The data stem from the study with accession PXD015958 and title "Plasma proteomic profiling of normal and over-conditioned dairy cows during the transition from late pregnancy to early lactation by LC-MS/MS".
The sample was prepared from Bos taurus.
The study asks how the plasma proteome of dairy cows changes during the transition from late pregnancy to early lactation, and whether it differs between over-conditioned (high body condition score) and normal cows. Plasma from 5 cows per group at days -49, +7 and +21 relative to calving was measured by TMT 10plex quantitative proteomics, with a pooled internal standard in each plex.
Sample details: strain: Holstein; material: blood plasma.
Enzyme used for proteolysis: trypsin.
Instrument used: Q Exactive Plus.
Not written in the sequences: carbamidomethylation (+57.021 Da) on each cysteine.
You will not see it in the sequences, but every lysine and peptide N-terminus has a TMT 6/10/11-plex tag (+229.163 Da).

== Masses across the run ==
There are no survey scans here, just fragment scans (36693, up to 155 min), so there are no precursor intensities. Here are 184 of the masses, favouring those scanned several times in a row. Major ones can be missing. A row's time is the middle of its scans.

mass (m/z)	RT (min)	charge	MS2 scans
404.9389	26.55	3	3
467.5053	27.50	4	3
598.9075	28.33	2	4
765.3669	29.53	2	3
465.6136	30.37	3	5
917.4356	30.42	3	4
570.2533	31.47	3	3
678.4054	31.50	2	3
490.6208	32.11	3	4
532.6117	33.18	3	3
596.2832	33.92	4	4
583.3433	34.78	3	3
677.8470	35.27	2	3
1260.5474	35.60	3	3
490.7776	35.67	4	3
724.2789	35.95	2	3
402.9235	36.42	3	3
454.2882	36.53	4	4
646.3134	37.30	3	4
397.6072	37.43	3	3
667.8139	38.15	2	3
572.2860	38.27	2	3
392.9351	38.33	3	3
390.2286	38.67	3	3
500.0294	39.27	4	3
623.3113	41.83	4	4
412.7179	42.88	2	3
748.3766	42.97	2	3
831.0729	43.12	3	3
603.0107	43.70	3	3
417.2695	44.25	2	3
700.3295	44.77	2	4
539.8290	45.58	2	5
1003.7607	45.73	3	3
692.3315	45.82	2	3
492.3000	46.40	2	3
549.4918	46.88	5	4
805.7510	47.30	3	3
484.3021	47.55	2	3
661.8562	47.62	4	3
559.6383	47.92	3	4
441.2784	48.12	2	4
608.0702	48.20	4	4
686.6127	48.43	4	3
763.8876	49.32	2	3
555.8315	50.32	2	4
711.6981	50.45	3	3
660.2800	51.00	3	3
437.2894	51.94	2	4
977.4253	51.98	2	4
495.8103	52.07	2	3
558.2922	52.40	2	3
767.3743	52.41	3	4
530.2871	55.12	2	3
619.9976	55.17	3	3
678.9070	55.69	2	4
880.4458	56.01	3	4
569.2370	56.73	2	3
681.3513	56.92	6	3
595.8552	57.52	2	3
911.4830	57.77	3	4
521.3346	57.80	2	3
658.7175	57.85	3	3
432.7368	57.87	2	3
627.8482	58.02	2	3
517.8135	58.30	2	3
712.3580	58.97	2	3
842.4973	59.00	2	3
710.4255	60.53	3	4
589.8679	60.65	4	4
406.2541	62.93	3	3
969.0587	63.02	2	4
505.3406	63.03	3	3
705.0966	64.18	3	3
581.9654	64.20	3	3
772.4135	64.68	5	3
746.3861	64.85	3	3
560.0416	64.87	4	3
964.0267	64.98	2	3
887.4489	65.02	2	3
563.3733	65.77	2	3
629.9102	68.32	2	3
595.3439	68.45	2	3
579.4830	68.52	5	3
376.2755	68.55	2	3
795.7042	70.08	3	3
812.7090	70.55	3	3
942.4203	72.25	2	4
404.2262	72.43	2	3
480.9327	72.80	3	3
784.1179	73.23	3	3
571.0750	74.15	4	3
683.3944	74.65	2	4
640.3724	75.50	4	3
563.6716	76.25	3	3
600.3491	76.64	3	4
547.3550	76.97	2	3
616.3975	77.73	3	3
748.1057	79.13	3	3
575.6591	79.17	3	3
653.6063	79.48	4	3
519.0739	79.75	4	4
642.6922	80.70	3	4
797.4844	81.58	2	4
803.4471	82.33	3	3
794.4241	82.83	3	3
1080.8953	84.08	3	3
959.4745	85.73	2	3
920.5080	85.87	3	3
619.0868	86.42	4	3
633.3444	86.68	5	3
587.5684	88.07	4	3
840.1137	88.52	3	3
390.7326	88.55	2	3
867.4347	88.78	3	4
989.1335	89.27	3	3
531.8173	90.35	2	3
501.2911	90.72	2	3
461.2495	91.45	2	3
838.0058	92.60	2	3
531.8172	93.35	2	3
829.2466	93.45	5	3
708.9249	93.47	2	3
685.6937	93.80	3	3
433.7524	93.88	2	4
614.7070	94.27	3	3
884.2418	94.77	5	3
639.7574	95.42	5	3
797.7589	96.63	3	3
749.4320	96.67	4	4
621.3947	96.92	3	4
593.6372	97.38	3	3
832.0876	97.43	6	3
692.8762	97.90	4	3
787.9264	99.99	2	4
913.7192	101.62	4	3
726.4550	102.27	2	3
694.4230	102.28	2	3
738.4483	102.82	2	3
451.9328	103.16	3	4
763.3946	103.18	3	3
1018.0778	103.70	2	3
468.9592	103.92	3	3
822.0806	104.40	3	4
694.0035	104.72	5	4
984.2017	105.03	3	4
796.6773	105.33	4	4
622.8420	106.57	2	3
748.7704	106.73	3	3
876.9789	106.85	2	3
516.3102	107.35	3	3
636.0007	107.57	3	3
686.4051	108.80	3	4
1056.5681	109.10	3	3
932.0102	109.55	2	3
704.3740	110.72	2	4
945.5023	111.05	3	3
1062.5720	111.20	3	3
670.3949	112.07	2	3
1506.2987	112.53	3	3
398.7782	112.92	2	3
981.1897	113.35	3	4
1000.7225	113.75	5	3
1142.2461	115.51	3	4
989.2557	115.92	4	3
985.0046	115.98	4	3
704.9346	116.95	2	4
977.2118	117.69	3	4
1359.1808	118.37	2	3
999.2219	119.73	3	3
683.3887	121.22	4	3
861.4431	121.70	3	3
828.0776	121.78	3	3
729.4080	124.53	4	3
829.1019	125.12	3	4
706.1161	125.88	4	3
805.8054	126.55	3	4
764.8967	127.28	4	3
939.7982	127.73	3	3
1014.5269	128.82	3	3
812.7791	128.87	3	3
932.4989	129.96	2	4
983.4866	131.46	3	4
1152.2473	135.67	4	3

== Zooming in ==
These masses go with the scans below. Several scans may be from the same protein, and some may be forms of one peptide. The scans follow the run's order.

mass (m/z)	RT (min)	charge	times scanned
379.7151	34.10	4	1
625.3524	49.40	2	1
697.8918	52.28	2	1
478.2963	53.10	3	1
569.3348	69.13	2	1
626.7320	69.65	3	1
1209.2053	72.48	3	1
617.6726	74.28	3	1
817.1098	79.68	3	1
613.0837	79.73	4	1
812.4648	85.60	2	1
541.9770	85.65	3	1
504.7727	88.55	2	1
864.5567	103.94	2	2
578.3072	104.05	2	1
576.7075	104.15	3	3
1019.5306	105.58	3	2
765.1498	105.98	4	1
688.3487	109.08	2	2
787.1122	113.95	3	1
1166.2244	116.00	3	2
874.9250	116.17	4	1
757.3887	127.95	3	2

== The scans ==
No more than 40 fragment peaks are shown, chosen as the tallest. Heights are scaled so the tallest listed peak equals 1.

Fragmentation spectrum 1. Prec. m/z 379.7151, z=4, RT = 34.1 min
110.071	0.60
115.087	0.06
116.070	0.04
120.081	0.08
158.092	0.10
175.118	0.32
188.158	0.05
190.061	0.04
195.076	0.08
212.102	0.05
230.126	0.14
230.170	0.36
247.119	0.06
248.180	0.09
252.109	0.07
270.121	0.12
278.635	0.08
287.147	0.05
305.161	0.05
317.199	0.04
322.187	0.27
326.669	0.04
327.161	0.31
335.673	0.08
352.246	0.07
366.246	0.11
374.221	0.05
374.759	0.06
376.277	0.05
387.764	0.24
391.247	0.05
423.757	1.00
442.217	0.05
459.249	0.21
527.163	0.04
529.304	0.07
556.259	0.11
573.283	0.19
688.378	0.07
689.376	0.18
Fragment ions:
- y1 +R, 175.118
- y2 +F, 322.187
- y3 +H, 459.249
- y3(2+), 230.126
- y4 +N, 573.283
- y4(2+), 287.147
- y5(2+) +P, 335.673
- b1 +S, 317.199
- b2 +G, 374.221
- b3(2+) +K, 366.246
- b4(2+) +D, 423.757
- b6(2+) +PN, 529.304
- y1-17, 158.092
- y2-17, 305.161
- y3-17, 442.217
- y4-17, 556.259
- y4-17(2+), 278.635
- y5-17(2+), 327.161
- internal-PN, 212.102
- internal-NH, 252.109
- imm. H, 110.071
- imm. F, 120.081
- intact tag, 230.170
Possible sequences:
  SGKDPNHFR, probability 0.99

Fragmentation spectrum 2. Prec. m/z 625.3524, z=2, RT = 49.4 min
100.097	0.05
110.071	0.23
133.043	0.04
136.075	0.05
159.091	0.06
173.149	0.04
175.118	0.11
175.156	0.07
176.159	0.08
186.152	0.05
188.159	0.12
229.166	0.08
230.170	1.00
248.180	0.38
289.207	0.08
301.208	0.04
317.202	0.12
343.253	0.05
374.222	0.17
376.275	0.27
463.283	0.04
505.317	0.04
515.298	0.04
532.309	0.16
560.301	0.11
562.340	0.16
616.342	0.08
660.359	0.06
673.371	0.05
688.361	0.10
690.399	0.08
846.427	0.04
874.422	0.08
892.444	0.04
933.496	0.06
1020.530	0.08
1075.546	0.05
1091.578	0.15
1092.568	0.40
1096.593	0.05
Fragment ions:
- y1 +K, 376.275
- y2 +E, 505.317
- y3 +G, 562.340
- y4 +Q, 690.399
- y6 +GW, 933.496
- b1 +S, 317.202
- b2 +G, 374.222
- b3 +W, 560.301
- b4 +Q, 688.361
- b6 +GE, 874.422
- y4-17, 673.371
- a1, 289.207
- a3, 532.309
- a6, 846.427
- precursor-18(2+), 616.342
- imm. W, 159.091
- intact tag, 230.170
Possible sequences:
  SGWQGEK, probability 0.99

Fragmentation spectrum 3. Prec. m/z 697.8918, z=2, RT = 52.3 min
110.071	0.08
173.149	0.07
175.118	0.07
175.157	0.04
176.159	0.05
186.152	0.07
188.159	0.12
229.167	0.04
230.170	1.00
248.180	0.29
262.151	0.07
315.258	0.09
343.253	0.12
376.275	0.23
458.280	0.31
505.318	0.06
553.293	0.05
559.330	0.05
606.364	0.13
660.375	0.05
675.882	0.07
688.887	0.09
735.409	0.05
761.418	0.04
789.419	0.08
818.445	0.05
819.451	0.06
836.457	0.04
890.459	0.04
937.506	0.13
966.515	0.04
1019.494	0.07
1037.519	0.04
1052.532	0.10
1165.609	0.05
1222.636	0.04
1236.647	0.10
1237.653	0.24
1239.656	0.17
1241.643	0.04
Fragment ions:
- y1 +K, 376.275
- y2 +E, 505.318
- y3 +T, 606.364
- y4 +E, 735.409
- y5 +T, 836.457
- y6 +T, 937.506
- y7 +D, 1052.532
- b1 +L, 343.253
- b2 +D, 458.280
- b3 +T, 559.330
- b4 +T, 660.375
- b5 +E, 789.419
- b6 +T, 890.459
- y5-18, 818.445
- a1, 315.258
- a5, 761.418
- precursor-18(2+), 688.887
- intact tag, 230.170
Possible sequences:
  LDTTETEK, probability 0.99

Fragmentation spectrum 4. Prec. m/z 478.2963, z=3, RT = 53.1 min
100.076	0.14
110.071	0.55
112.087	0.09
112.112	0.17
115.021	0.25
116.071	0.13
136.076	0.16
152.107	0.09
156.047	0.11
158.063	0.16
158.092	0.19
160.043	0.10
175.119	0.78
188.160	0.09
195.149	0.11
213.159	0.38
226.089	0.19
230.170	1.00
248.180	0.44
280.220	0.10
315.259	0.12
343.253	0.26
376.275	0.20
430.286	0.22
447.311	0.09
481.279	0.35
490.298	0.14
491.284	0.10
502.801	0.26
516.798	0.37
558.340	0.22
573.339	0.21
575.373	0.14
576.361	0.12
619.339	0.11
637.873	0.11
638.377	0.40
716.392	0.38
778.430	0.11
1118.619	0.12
Fragment ions:
- y1 +R, 175.119
- b4(2+), 481.279
- b5(2+) +A, 516.798
- b6(2+) +L, 573.339
- y1-17, 158.092
- imm. R-17, 112.087
- intact tag, 230.170
Possible sequences:
  KMENALIR, probability 0.98

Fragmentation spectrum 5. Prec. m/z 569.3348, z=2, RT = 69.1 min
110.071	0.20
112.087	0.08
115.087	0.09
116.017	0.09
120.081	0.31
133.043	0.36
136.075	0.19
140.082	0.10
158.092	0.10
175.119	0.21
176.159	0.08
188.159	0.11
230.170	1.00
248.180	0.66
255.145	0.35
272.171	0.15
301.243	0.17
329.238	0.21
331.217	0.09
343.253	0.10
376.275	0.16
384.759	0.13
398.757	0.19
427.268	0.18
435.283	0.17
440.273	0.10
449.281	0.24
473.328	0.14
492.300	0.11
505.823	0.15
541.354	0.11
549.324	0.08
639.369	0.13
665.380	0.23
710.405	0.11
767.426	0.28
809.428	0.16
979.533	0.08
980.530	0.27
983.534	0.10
Fragment ions:
- y1 +R, 175.119
- y2 +P, 272.171
- y7, 809.428
- b1 +V, 329.238
- b2 +Y, 492.300
- b3 +F, 639.369
- b4 +A, 710.405
- b5 +G, 767.426
- y1-17, 158.092
- y2-17, 255.145
- a1, 301.243
- imm. R-17, 112.087
- imm. F, 120.081
- imm. Y, 136.075
- intact tag, 230.170
Possible sequences:
  VYFAGVPR, probability 0.99

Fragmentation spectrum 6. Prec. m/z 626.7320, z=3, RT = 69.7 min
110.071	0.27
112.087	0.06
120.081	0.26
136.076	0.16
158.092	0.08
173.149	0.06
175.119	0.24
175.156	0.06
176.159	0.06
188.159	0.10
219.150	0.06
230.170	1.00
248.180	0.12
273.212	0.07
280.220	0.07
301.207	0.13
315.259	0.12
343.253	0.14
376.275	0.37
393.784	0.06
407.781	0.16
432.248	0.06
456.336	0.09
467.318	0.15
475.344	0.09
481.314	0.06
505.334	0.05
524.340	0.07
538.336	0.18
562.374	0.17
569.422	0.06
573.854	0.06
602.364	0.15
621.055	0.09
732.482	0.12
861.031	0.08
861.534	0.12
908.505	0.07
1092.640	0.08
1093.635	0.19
Fragment ions:
- y1 +K, 376.275
- y2 +V, 475.344
- y3 +S, 562.374
- y5 +GL, 732.482
- b3(2+) +KLN, 407.781
- b4(2+) +F, 481.314
- b5(2+) +N, 538.336
- b6(2+) +A, 573.854
- b7(2+) +G, 602.364
- precursor-17(3+), 621.055
- imm. F, 120.081
- intact tag, 230.170
Possible sequences:
  KLNFNAGLSVK, probability 0.99

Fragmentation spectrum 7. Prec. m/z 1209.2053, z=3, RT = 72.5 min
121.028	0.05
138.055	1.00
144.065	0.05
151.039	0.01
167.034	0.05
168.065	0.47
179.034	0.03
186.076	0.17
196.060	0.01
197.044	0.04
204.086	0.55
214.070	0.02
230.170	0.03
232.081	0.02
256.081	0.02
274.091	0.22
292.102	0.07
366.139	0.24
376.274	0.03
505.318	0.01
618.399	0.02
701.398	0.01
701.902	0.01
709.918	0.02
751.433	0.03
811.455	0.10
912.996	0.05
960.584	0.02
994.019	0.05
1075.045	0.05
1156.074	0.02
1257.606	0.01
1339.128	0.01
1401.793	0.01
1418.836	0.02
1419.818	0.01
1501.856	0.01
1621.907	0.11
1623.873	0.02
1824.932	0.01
Fragment ions:
- y1 +K, 376.274
- y2 +E, 505.318
- y3 +L, 618.399
- y6 +TQI, 960.584
- ox HexNAc fragment, 138.055
- ox HexNAc fragment, 144.065
- ox HexNAc-2H2O, 168.065
- ox HexNAc-H2O, 186.076
- ox HexNAc, 204.086
- ox NeuAc-H2O, 274.091
- ox NeuAc, 292.102
- ox HexHexNAc, 366.139
- Y0(2+), 709.918
- Y1(2+), 811.455
- Y2(2+), 912.996
- Y3(2+), 994.019
- Y4(2+), 1075.045
- Y5(2+), 1156.074
- Y0, 1418.836
- Y1, 1621.907
- intact tag, 230.170
Possible sequences:
  N[+2204.7724]DTQILEK via the M+2 peak, probability 0.90

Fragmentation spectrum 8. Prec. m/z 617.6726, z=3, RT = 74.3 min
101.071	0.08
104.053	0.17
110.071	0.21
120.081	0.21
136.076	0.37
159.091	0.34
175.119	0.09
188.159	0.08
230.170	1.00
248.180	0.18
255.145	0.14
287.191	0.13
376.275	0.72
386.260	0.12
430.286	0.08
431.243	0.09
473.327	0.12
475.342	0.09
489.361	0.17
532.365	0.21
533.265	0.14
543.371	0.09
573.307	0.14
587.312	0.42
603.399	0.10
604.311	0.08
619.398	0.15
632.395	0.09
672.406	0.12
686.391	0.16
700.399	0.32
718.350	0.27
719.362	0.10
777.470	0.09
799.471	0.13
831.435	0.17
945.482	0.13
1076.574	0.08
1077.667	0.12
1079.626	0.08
Fragment ions:
- y1 +K, 376.275
- y2 +V, 475.342
- y3 +G, 532.365
- y4 +S, 619.398
- y6 +GT, 777.470
- b1 +G, 287.191
- b3 +WN, 587.312
- b4 +L, 700.399
- b5 +M, 831.435
- b6 +N, 945.482
- a4, 672.406
- imm. Q, 101.071
- imm. M, 104.053
- imm. W, 159.091
- intact tag, 230.170
Possible sequences:
  GWNLMNQGTSGVK via the M+1 peak, probability 0.99

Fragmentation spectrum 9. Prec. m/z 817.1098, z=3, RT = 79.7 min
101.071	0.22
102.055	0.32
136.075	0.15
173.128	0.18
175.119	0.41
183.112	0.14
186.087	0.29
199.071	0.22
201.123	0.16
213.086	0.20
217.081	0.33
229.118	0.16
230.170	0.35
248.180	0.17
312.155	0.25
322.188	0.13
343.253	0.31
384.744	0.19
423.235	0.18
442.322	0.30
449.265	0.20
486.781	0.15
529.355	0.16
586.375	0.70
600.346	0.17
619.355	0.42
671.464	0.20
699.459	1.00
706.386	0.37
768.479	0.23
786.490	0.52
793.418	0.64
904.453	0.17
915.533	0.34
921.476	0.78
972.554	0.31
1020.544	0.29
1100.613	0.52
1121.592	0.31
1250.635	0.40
Fragment ions:
- y1 +R, 175.119
- y2 +F, 322.188
- y3 +T, 423.235
- y5 +PV, 619.355
- y6 +S, 706.386
- y7 +S, 793.418
- y8 +Q, 921.476
- y9 +V, 1020.544
- y10 +T, 1121.592
- y11 +E, 1250.635
- b1 +I, 343.253
- b2 +V, 442.322
- b3 +S, 529.355
- b4 +G, 586.375
- b5 +I, 699.459
- b6 +S, 786.490
- b7 +E, 915.533
- b8 +G, 972.554
- b9 +Q, 1100.613
- y8-17, 904.453
- b6-18, 768.479
- a5, 671.464
- internal-IS-28, 173.128
- internal-IS-18, 183.112
- internal-GQ, 186.087
- internal-SE-18, 199.071
- internal-IS, 201.123
- internal-SE, 217.081
- internal-VE, 229.118
- imm. Q, 101.071
- imm. E, 102.055
- intact tag, 230.170
Possible sequences:
  IVSGISEGQVETVQSSPVTFR, probability 0.75

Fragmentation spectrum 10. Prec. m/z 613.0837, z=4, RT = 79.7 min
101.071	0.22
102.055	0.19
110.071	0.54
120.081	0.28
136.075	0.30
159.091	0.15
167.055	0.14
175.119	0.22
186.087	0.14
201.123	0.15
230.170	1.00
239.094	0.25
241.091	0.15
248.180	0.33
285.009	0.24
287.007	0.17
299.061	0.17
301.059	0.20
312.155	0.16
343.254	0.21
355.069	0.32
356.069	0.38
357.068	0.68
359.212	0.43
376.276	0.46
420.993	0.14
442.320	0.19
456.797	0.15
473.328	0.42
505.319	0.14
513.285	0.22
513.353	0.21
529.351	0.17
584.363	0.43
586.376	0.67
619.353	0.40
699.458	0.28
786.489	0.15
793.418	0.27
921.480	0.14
Fragment ions:
- y1 +R, 175.119
- y5, 619.353
- y7 +SS, 793.418
- y8 +Q, 921.480
- b1 +I, 343.254
- b2 +V, 442.320
- b3 +S, 529.351
- b4 +G, 586.376
- b5 +I, 699.458
- b6 +S, 786.489
- imm. Q, 101.071
- imm. E, 102.055
- imm. F, 120.081
- intact tag, 230.170
Possible sequences:
  IVSGISEGQVETVQSSPVTFR, probability 0.75

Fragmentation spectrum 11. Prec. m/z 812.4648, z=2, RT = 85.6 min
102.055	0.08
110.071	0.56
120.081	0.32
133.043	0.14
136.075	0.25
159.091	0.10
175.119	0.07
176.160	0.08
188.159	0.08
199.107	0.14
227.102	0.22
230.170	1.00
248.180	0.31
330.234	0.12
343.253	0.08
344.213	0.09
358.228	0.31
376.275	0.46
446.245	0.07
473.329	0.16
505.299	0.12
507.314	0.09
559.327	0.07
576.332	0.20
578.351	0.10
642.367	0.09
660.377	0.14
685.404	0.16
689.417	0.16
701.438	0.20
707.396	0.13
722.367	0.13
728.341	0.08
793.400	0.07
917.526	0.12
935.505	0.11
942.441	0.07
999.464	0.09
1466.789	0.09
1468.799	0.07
Fragment ions:
- y1 +K, 376.275
- y2 +M, 507.314
- y3 +A, 578.351
- y4 +E, 707.396
- y6 +LD, 935.505
- b1 +Q, 358.228
- b2 +F, 505.299
- b3 +A, 576.332
- b4 +I, 689.417
- b6 +LD, 917.526
- a1, 330.234
- imm. E, 102.055
- imm. F, 120.081
- intact tag, 230.170
Possible sequences:
  QFAILDEAMK, probability 0.99

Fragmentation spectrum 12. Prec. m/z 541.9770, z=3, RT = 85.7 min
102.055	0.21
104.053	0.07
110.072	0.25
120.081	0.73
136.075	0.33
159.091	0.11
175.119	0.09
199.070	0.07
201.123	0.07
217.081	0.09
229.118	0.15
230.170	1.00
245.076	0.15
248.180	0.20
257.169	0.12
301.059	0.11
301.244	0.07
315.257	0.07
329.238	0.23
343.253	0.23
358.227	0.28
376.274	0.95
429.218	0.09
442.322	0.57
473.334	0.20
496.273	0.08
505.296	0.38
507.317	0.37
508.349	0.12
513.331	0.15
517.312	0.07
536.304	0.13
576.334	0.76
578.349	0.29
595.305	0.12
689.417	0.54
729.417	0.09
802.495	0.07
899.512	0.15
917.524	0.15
Same neutral mass as scan 11, in a different charge state and at about the same time. The peaks in common include scan 11's b1, b2, b3, b4, b6, y1, y2 and y3.
Fragment ions:
- y1 +K, 376.274
- y2 +M, 507.317
- y3 +A, 578.349
- b1 +Q, 358.227
- b2 +F, 505.296
- b3 +A, 576.334
- b4 +I, 689.417
- b5 +L, 802.495
- b6 +D, 917.524
- b6-18, 899.512
- precursor-17(3+), 536.304
- internal-LD-28, 201.123
- internal-DE-28, 217.081
- internal-LD, 229.118
- internal-DE, 245.076
- imm. E, 102.055
- imm. M, 104.053
- imm. F, 120.081
- intact tag, 230.170
Possible sequences:
  QFAILDEAMK, probability 0.99

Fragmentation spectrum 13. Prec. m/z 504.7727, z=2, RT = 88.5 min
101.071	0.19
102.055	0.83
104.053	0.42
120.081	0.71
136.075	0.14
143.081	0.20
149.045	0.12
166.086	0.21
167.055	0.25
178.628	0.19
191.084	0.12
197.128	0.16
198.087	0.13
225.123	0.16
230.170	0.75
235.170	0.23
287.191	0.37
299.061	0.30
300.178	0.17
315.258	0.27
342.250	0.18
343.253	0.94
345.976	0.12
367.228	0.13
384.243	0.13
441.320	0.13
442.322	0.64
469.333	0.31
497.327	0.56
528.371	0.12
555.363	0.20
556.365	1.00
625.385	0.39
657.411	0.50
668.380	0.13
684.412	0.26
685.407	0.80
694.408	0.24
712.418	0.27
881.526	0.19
Fragment ions:
- y1 +F, 166.086
- b1 +G, 287.191
- b2 +P, 384.243
- b3 +I, 497.327
- b4 +Q, 625.385
- b5 +S, 712.418
- b5-18, 694.408
- a3, 469.333
- imm. Q, 101.071
- imm. M, 104.053
- imm. F, 120.081
- intact tag, 230.170
Possible sequences:
  GPIQSMF, probability 0.99

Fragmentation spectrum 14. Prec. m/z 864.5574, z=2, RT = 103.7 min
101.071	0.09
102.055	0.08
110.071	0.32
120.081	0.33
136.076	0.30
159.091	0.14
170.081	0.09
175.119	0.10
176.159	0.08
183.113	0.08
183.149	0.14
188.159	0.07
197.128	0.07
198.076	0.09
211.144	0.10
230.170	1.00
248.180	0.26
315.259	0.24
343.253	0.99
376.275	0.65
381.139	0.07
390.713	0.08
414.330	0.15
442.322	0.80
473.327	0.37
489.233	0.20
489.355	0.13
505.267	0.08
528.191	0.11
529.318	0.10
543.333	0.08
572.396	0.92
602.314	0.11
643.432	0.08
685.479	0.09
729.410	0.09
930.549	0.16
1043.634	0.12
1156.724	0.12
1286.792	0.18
Fragment ions:
- y1 +K, 376.275
- y3 +PV, 572.396
- y4 +I, 685.479
- y9, 1286.792
- b1 +L, 343.253
- b2 +V, 442.322
- b6, 930.549
- b7 +L, 1043.634
- b8 +I, 1156.724
- a1, 315.259
- a2, 414.330
- internal-PI-28, 183.149
- internal-VP, 197.128
- internal-PI, 211.144
- internal-PIYD, 489.233
- internal-IYDL, 505.267
- internal-PIYDL, 602.314
- imm. Y, 136.076
- intact tag, 230.170
Possible sequences:
  LVPIYDLIPVK, probability 0.99

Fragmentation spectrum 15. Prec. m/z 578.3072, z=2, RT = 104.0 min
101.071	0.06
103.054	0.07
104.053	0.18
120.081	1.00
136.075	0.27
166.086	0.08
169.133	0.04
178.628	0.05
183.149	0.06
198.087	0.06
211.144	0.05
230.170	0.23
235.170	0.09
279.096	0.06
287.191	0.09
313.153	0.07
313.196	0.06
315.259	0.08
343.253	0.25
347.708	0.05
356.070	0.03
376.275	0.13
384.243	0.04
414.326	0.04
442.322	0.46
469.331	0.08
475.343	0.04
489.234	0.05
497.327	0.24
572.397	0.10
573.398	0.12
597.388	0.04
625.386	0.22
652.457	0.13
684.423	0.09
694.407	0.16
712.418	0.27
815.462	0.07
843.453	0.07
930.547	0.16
Relative to scan 13, this peptide measures about 147.07 Da heavier. Recurring here: that scan's b1, b2, b3, b4, b5 and y1.
Fragment ions:
- y1 +F, 166.086
- y2 +F, 313.153
- b1 +G, 287.191
- b2 +P, 384.243
- b3 +I, 497.327
- b4 +Q, 625.386
- b5 +S, 712.418
- b6 +M, 843.453
- b5-18, 694.407
- a3, 469.331
- a4, 597.388
- a5, 684.423
- a6, 815.462
- internal-PI-28, 183.149
- internal-PI, 211.144
- imm. Q, 101.071
- imm. M, 104.053
- imm. F, 120.081
- intact tag, 230.170
Possible sequences:
  GPIQSMFF, probability 0.99

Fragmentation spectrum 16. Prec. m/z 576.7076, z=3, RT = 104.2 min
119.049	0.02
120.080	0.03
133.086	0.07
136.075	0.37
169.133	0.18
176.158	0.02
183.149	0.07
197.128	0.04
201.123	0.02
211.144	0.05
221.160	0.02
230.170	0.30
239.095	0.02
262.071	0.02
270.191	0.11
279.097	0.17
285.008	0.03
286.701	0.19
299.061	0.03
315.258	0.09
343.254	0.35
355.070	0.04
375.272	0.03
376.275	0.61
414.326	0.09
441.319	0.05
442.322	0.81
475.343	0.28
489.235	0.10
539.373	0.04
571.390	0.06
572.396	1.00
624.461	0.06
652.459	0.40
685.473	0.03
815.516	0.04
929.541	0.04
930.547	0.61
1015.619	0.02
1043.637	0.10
The same neutral mass as scan 14, at another charge and at about the same time. Recurring here: that scan's b1, b2, b6, b7, y1, y3 and y4.
Fragment ions:
- y1 +K, 376.275
- y2 +V, 475.343
- y3 +P, 572.396
- y3(2+), 286.701
- y4 +I, 685.473
- b1 +L, 343.254
- b2 +V, 442.322
- b3 +P, 539.373
- b4 +I, 652.459
- b5 +Y, 815.516
- b6 +D, 930.547
- b7 +L, 1043.637
- a1, 315.258
- a2, 414.326
- a4, 624.461
- internal-VP-28, 169.133
- internal-PI-28, 183.149
- internal-VP, 197.128
- internal-PI, 211.144
- internal-YD, 279.097
- internal-PIYD, 489.235
- imm. Y, 136.075
- intact tag, 230.170
Possible sequences:
  LVPIYDLIPVK, probability 0.99

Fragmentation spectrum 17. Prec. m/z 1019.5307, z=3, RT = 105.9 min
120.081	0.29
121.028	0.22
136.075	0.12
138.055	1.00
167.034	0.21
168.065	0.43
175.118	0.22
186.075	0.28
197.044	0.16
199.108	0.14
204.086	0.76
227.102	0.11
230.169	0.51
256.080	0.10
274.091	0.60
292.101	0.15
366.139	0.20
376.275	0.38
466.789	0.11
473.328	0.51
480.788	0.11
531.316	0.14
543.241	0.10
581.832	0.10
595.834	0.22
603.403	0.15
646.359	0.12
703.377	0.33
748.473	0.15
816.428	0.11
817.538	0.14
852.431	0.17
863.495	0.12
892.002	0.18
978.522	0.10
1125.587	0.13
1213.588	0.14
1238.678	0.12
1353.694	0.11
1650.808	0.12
Fragment ions:
- y1 +R, 175.118
- y6, 748.473
- y7 +D, 863.495
- y8 +D, 978.522
- y9 +F, 1125.587
- y10 +L, 1238.678
- y11 +D, 1353.694
- y14 +PEA, 1650.808
- b5(2+), 480.788
- b6(2+) +T, 531.316
- b7(2+) +E, 595.834
- b8(2+) +T, 646.359
- b9(2+) +N, 703.377
- b11(2+) +PE, 816.428
- imm. F, 120.081
- intact tag, 230.169
Possible sequences:
  KGMGQTETNPEADLFDDVITFIR via the M+1 peak, probability 0.90

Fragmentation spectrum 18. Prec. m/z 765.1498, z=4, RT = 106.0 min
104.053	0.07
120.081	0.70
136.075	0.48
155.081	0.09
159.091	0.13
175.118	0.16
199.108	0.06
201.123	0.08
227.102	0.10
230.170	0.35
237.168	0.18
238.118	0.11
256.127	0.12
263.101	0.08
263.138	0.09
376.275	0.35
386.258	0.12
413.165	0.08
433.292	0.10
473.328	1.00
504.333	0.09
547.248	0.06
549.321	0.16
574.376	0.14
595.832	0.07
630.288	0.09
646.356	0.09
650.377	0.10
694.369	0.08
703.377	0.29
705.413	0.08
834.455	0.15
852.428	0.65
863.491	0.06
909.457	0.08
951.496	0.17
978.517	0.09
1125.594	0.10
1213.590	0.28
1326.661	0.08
Fragment ions:
- y1 +R, 175.118
- y7, 863.491
- y8 +D, 978.517
- y9 +F, 1125.594
- b7(2+), 595.832
- b8(2+) +T, 646.356
- b9(2+) +N, 703.377
- b13(2+), 909.457
- b9-18(2+), 694.369
- internal-PEAD, 413.165
- imm. M, 104.053
- imm. F, 120.081
- intact tag, 230.170
Possible sequences:
  KGMGQTETNPEADLFDDVITFIR via the M+2 peak, probability 0.90

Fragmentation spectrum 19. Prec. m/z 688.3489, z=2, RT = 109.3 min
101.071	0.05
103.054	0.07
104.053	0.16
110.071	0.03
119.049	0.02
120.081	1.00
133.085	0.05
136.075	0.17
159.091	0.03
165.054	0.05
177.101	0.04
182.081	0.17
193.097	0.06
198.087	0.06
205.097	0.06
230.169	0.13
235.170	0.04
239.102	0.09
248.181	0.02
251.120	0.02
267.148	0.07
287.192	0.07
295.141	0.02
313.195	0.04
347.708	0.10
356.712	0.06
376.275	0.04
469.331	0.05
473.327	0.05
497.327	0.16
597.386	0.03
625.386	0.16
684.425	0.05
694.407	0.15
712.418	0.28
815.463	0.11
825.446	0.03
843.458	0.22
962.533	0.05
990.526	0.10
Against scan 15, the neutral mass is about 220.08 Da heavier. Recurring here: that scan's b1, b3, b4, b5 and b6.
Fragment ions:
- y1 +Y, 182.081
- y2 +G, 239.102
- b1 +G, 287.192
- b3 +PI, 497.327
- b4 +Q, 625.386
- b5 +S, 712.418
- b6 +M, 843.458
- b7 +F, 990.526
- b5-18, 694.407
- b6-18, 825.446
- a3, 469.331
- a5, 684.425
- a6, 815.463
- a7, 962.533
- internal-FG-28, 177.101
- internal-FG, 205.097
- internal-FF-28, 267.148
- internal-FF, 295.141
- imm. Q, 101.071
- imm. M, 104.053
- imm. F, 120.081
- imm. Y, 136.075
- intact tag, 230.169
Possible sequences:
  GPIQSMFFGY, probability 0.99

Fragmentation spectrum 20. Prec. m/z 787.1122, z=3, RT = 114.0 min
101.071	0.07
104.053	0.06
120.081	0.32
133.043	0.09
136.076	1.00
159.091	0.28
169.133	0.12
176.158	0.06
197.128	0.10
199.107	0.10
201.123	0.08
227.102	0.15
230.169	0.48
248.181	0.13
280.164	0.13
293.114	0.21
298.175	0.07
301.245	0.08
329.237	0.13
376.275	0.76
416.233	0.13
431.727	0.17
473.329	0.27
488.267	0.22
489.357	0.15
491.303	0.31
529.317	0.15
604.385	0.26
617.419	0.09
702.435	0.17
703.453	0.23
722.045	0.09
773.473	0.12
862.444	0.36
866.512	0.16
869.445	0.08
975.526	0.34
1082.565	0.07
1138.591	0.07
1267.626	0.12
Fragment ions:
- y1 +K, 376.275
- y2 +D, 491.303
- y3 +L, 604.385
- y4 +V, 703.453
- y5 +Y, 866.512
- b8, 862.444
- b9 +L, 975.526
- b10 +Y, 1138.591
- b11 +E, 1267.626
- internal-SL, 201.123
- internal-YE, 293.114
- imm. Y, 136.076
- intact tag, 230.169
Possible sequences:
  SSSGSLGGLYELIYVLDK, probability 0.99

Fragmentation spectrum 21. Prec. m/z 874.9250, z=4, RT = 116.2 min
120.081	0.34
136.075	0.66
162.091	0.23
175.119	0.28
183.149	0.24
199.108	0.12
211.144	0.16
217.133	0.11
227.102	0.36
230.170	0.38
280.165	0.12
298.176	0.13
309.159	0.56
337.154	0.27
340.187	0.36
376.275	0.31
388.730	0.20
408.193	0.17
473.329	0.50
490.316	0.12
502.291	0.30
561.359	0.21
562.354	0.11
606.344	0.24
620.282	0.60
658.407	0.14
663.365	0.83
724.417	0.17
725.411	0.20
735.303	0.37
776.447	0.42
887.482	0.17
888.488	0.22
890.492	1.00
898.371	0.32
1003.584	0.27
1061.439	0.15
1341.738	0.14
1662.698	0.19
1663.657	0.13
Fragment ions:
- y1 +R, 175.119
- y5, 620.282
- y6 +N[+0.9840], 735.303
- y7 +Y, 898.371
- y8 +Y, 1061.439
- y13, 1662.698
- b4, 606.344
- b5 +G, 663.365
- b6 +I, 776.447
- b7 +N, 890.492
- b8 +I, 1003.584
- internal-PL-28, 183.149
- internal-TP, 199.108
- internal-PL, 211.144
- internal-PLS-18, 280.165
- internal-PLS, 298.176
- imm. F, 120.081
- imm. Y, 136.075
- intact tag, 230.170
Possible sequences:
  TAGFGINILGM[+15.9949]DPLSTPFDNQYYN[+0.9840]GLCDR via the M+1 peak, probability 0.90

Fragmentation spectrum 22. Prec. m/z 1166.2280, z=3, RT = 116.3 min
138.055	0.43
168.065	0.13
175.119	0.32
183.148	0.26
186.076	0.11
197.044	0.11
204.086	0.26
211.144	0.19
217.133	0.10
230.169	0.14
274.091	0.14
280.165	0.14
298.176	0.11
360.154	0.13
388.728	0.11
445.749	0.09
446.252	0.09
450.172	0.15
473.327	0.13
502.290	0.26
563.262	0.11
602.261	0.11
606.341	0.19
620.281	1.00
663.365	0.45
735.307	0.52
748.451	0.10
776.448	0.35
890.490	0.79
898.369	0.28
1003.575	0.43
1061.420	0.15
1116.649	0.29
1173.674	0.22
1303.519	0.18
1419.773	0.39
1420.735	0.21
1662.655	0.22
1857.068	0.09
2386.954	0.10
Fragment ions:
- y1 +R, 175.119
- y3 +CD, 450.172
- y4 +L, 563.262
- y5 +G, 620.281
- y6 +N[+0.9840], 735.307
- y7 +Y, 898.369
- y8 +Y, 1061.420
- y10 +NQ, 1303.519
- y13 +PFD, 1662.655
- b4, 606.341
- b5 +G, 663.365
- b6 +I, 776.448
- b7 +N, 890.490
- b8 +I, 1003.575
- b9 +L, 1116.649
- b10 +G, 1173.674
- y5-18, 602.261
- a6, 748.451
- internal-PL-28, 183.148
- internal-PL, 211.144
- internal-PLS-18, 280.165
- internal-PLS, 298.176
- internal-PFD, 360.154
- intact tag, 230.169
Possible sequences:
  TAGFGINILGM[+15.9949]DPLSTPFDNQYYN[+0.9840]GLCDR via the M+1 peak, probability 0.90

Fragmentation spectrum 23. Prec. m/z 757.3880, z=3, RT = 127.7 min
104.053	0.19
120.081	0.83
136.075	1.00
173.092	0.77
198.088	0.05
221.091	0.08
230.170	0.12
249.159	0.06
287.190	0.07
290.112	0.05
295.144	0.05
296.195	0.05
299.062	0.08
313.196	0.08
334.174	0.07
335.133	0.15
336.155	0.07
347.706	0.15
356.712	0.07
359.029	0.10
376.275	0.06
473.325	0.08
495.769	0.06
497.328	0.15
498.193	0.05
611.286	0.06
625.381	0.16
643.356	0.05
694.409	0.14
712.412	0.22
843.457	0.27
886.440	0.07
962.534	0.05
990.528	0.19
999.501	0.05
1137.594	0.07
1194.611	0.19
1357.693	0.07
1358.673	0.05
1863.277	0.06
Fragment ions:
- b1 +G, 287.190
- b3 +PI, 497.328
- b4 +Q, 625.381
- b5 +S, 712.412
- b6 +M, 843.457
- b7 +F, 990.528
- b8 +F, 1137.594
- b9 +G, 1194.611
- b10 +Y, 1357.693
- b5-18, 694.409
- a7, 962.534
- internal-GY, 221.091
- internal-FF, 295.144
- internal-GYL, 334.174
- internal-YGN, 335.133
- internal-YGNY, 498.193
- imm. M, 104.053
- imm. F, 120.081
- imm. Y, 136.075
- intact tag, 230.170
Possible sequences:
  GPIQSMFFGYLLYGNYP[+15.9949]G via the M+1 peak, probability 0.65

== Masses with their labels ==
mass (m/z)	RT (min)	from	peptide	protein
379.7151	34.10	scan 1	SGKDPNHFR	SAA1 (or a close relative)
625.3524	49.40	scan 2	SGWQGEK	PROS1
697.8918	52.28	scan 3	LDTTETEK	Protein HP-25 homolog 2 (Q2KIU3)
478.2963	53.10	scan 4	KMENALIR	PROS1
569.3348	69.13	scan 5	VYFAGVPR	PROS1
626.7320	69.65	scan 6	KLNFNAGLSVK	C9
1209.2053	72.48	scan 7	N[+2204.7724]DTQILEK via the M+2 peak	Protein HP-25 homolog 2 (Q2KIU3)
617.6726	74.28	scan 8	GWNLMNQGTSGVK via the M+1 peak	PROS1
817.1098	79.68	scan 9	IVSGISEGQVETVQSSPVTFR (uncertain)	-
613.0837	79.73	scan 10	IVSGISEGQVETVQSSPVTFR (uncertain)	-
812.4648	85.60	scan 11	QFAILDEAMK	PROS1
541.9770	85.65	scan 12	QFAILDEAMK	PROS1
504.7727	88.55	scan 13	GPIQSMF	Protein HP-25 homolog 2 (Q2KIU3)
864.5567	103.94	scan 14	LVPIYDLIPVK	C9
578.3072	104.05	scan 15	GPIQSMFF	Protein HP-25 homolog 2 (Q2KIU3)
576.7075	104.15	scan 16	LVPIYDLIPVK	C9
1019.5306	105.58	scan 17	KGMGQTETNPEADLFDDVITFIR via the M+1 peak	C9
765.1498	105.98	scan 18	KGMGQTETNPEADLFDDVITFIR via the M+2 peak	C9
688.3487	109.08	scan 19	GPIQSMFFGY	Protein HP-25 homolog 2 (Q2KIU3)
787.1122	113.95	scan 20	SSSGSLGGLYELIYVLDK	C9
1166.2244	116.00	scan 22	TAGFGINILGM[+15.9949]DPLSTPFDNQYYN[+0.9840]GLCDR via the M+1 peak	C9
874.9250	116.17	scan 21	TAGFGINILGM[+15.9949]DPLSTPFDNQYYN[+0.9840]GLCDR via the M+1 peak	C9
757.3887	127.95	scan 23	GPIQSMFFGYLLYGNYP[+15.9949]G via the M+1 peak (uncertain)	Protein HP-25 homolog 2 (Q2KIU3), if the peptide is right

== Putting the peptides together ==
- Scans 2, 4, 5, 8, 11 and 12: 5 peptides of Vitamin K-dependent protein S (PROS1, P07224). These scans cover residues 147-153, 425-440, 452-464 and 602-611 of its 675 residues.
- Scans 3, 7, 13, 15 and 19: 5 peptides of Protein HP-25 homolog 2 (Q2KIU3). These scans cover residues 152-159 and 190-207 of its 215 residues. Scan 23 may belong here too.
- Scans 6, 14, 16, 17, 18, 20, 21 and 22: 5 peptides of Complement component C9 (C9, Q3MHN2). These scans cover residues 153-181, 230-240, 352-369, 412-434 and 478-488 of its 548 residues.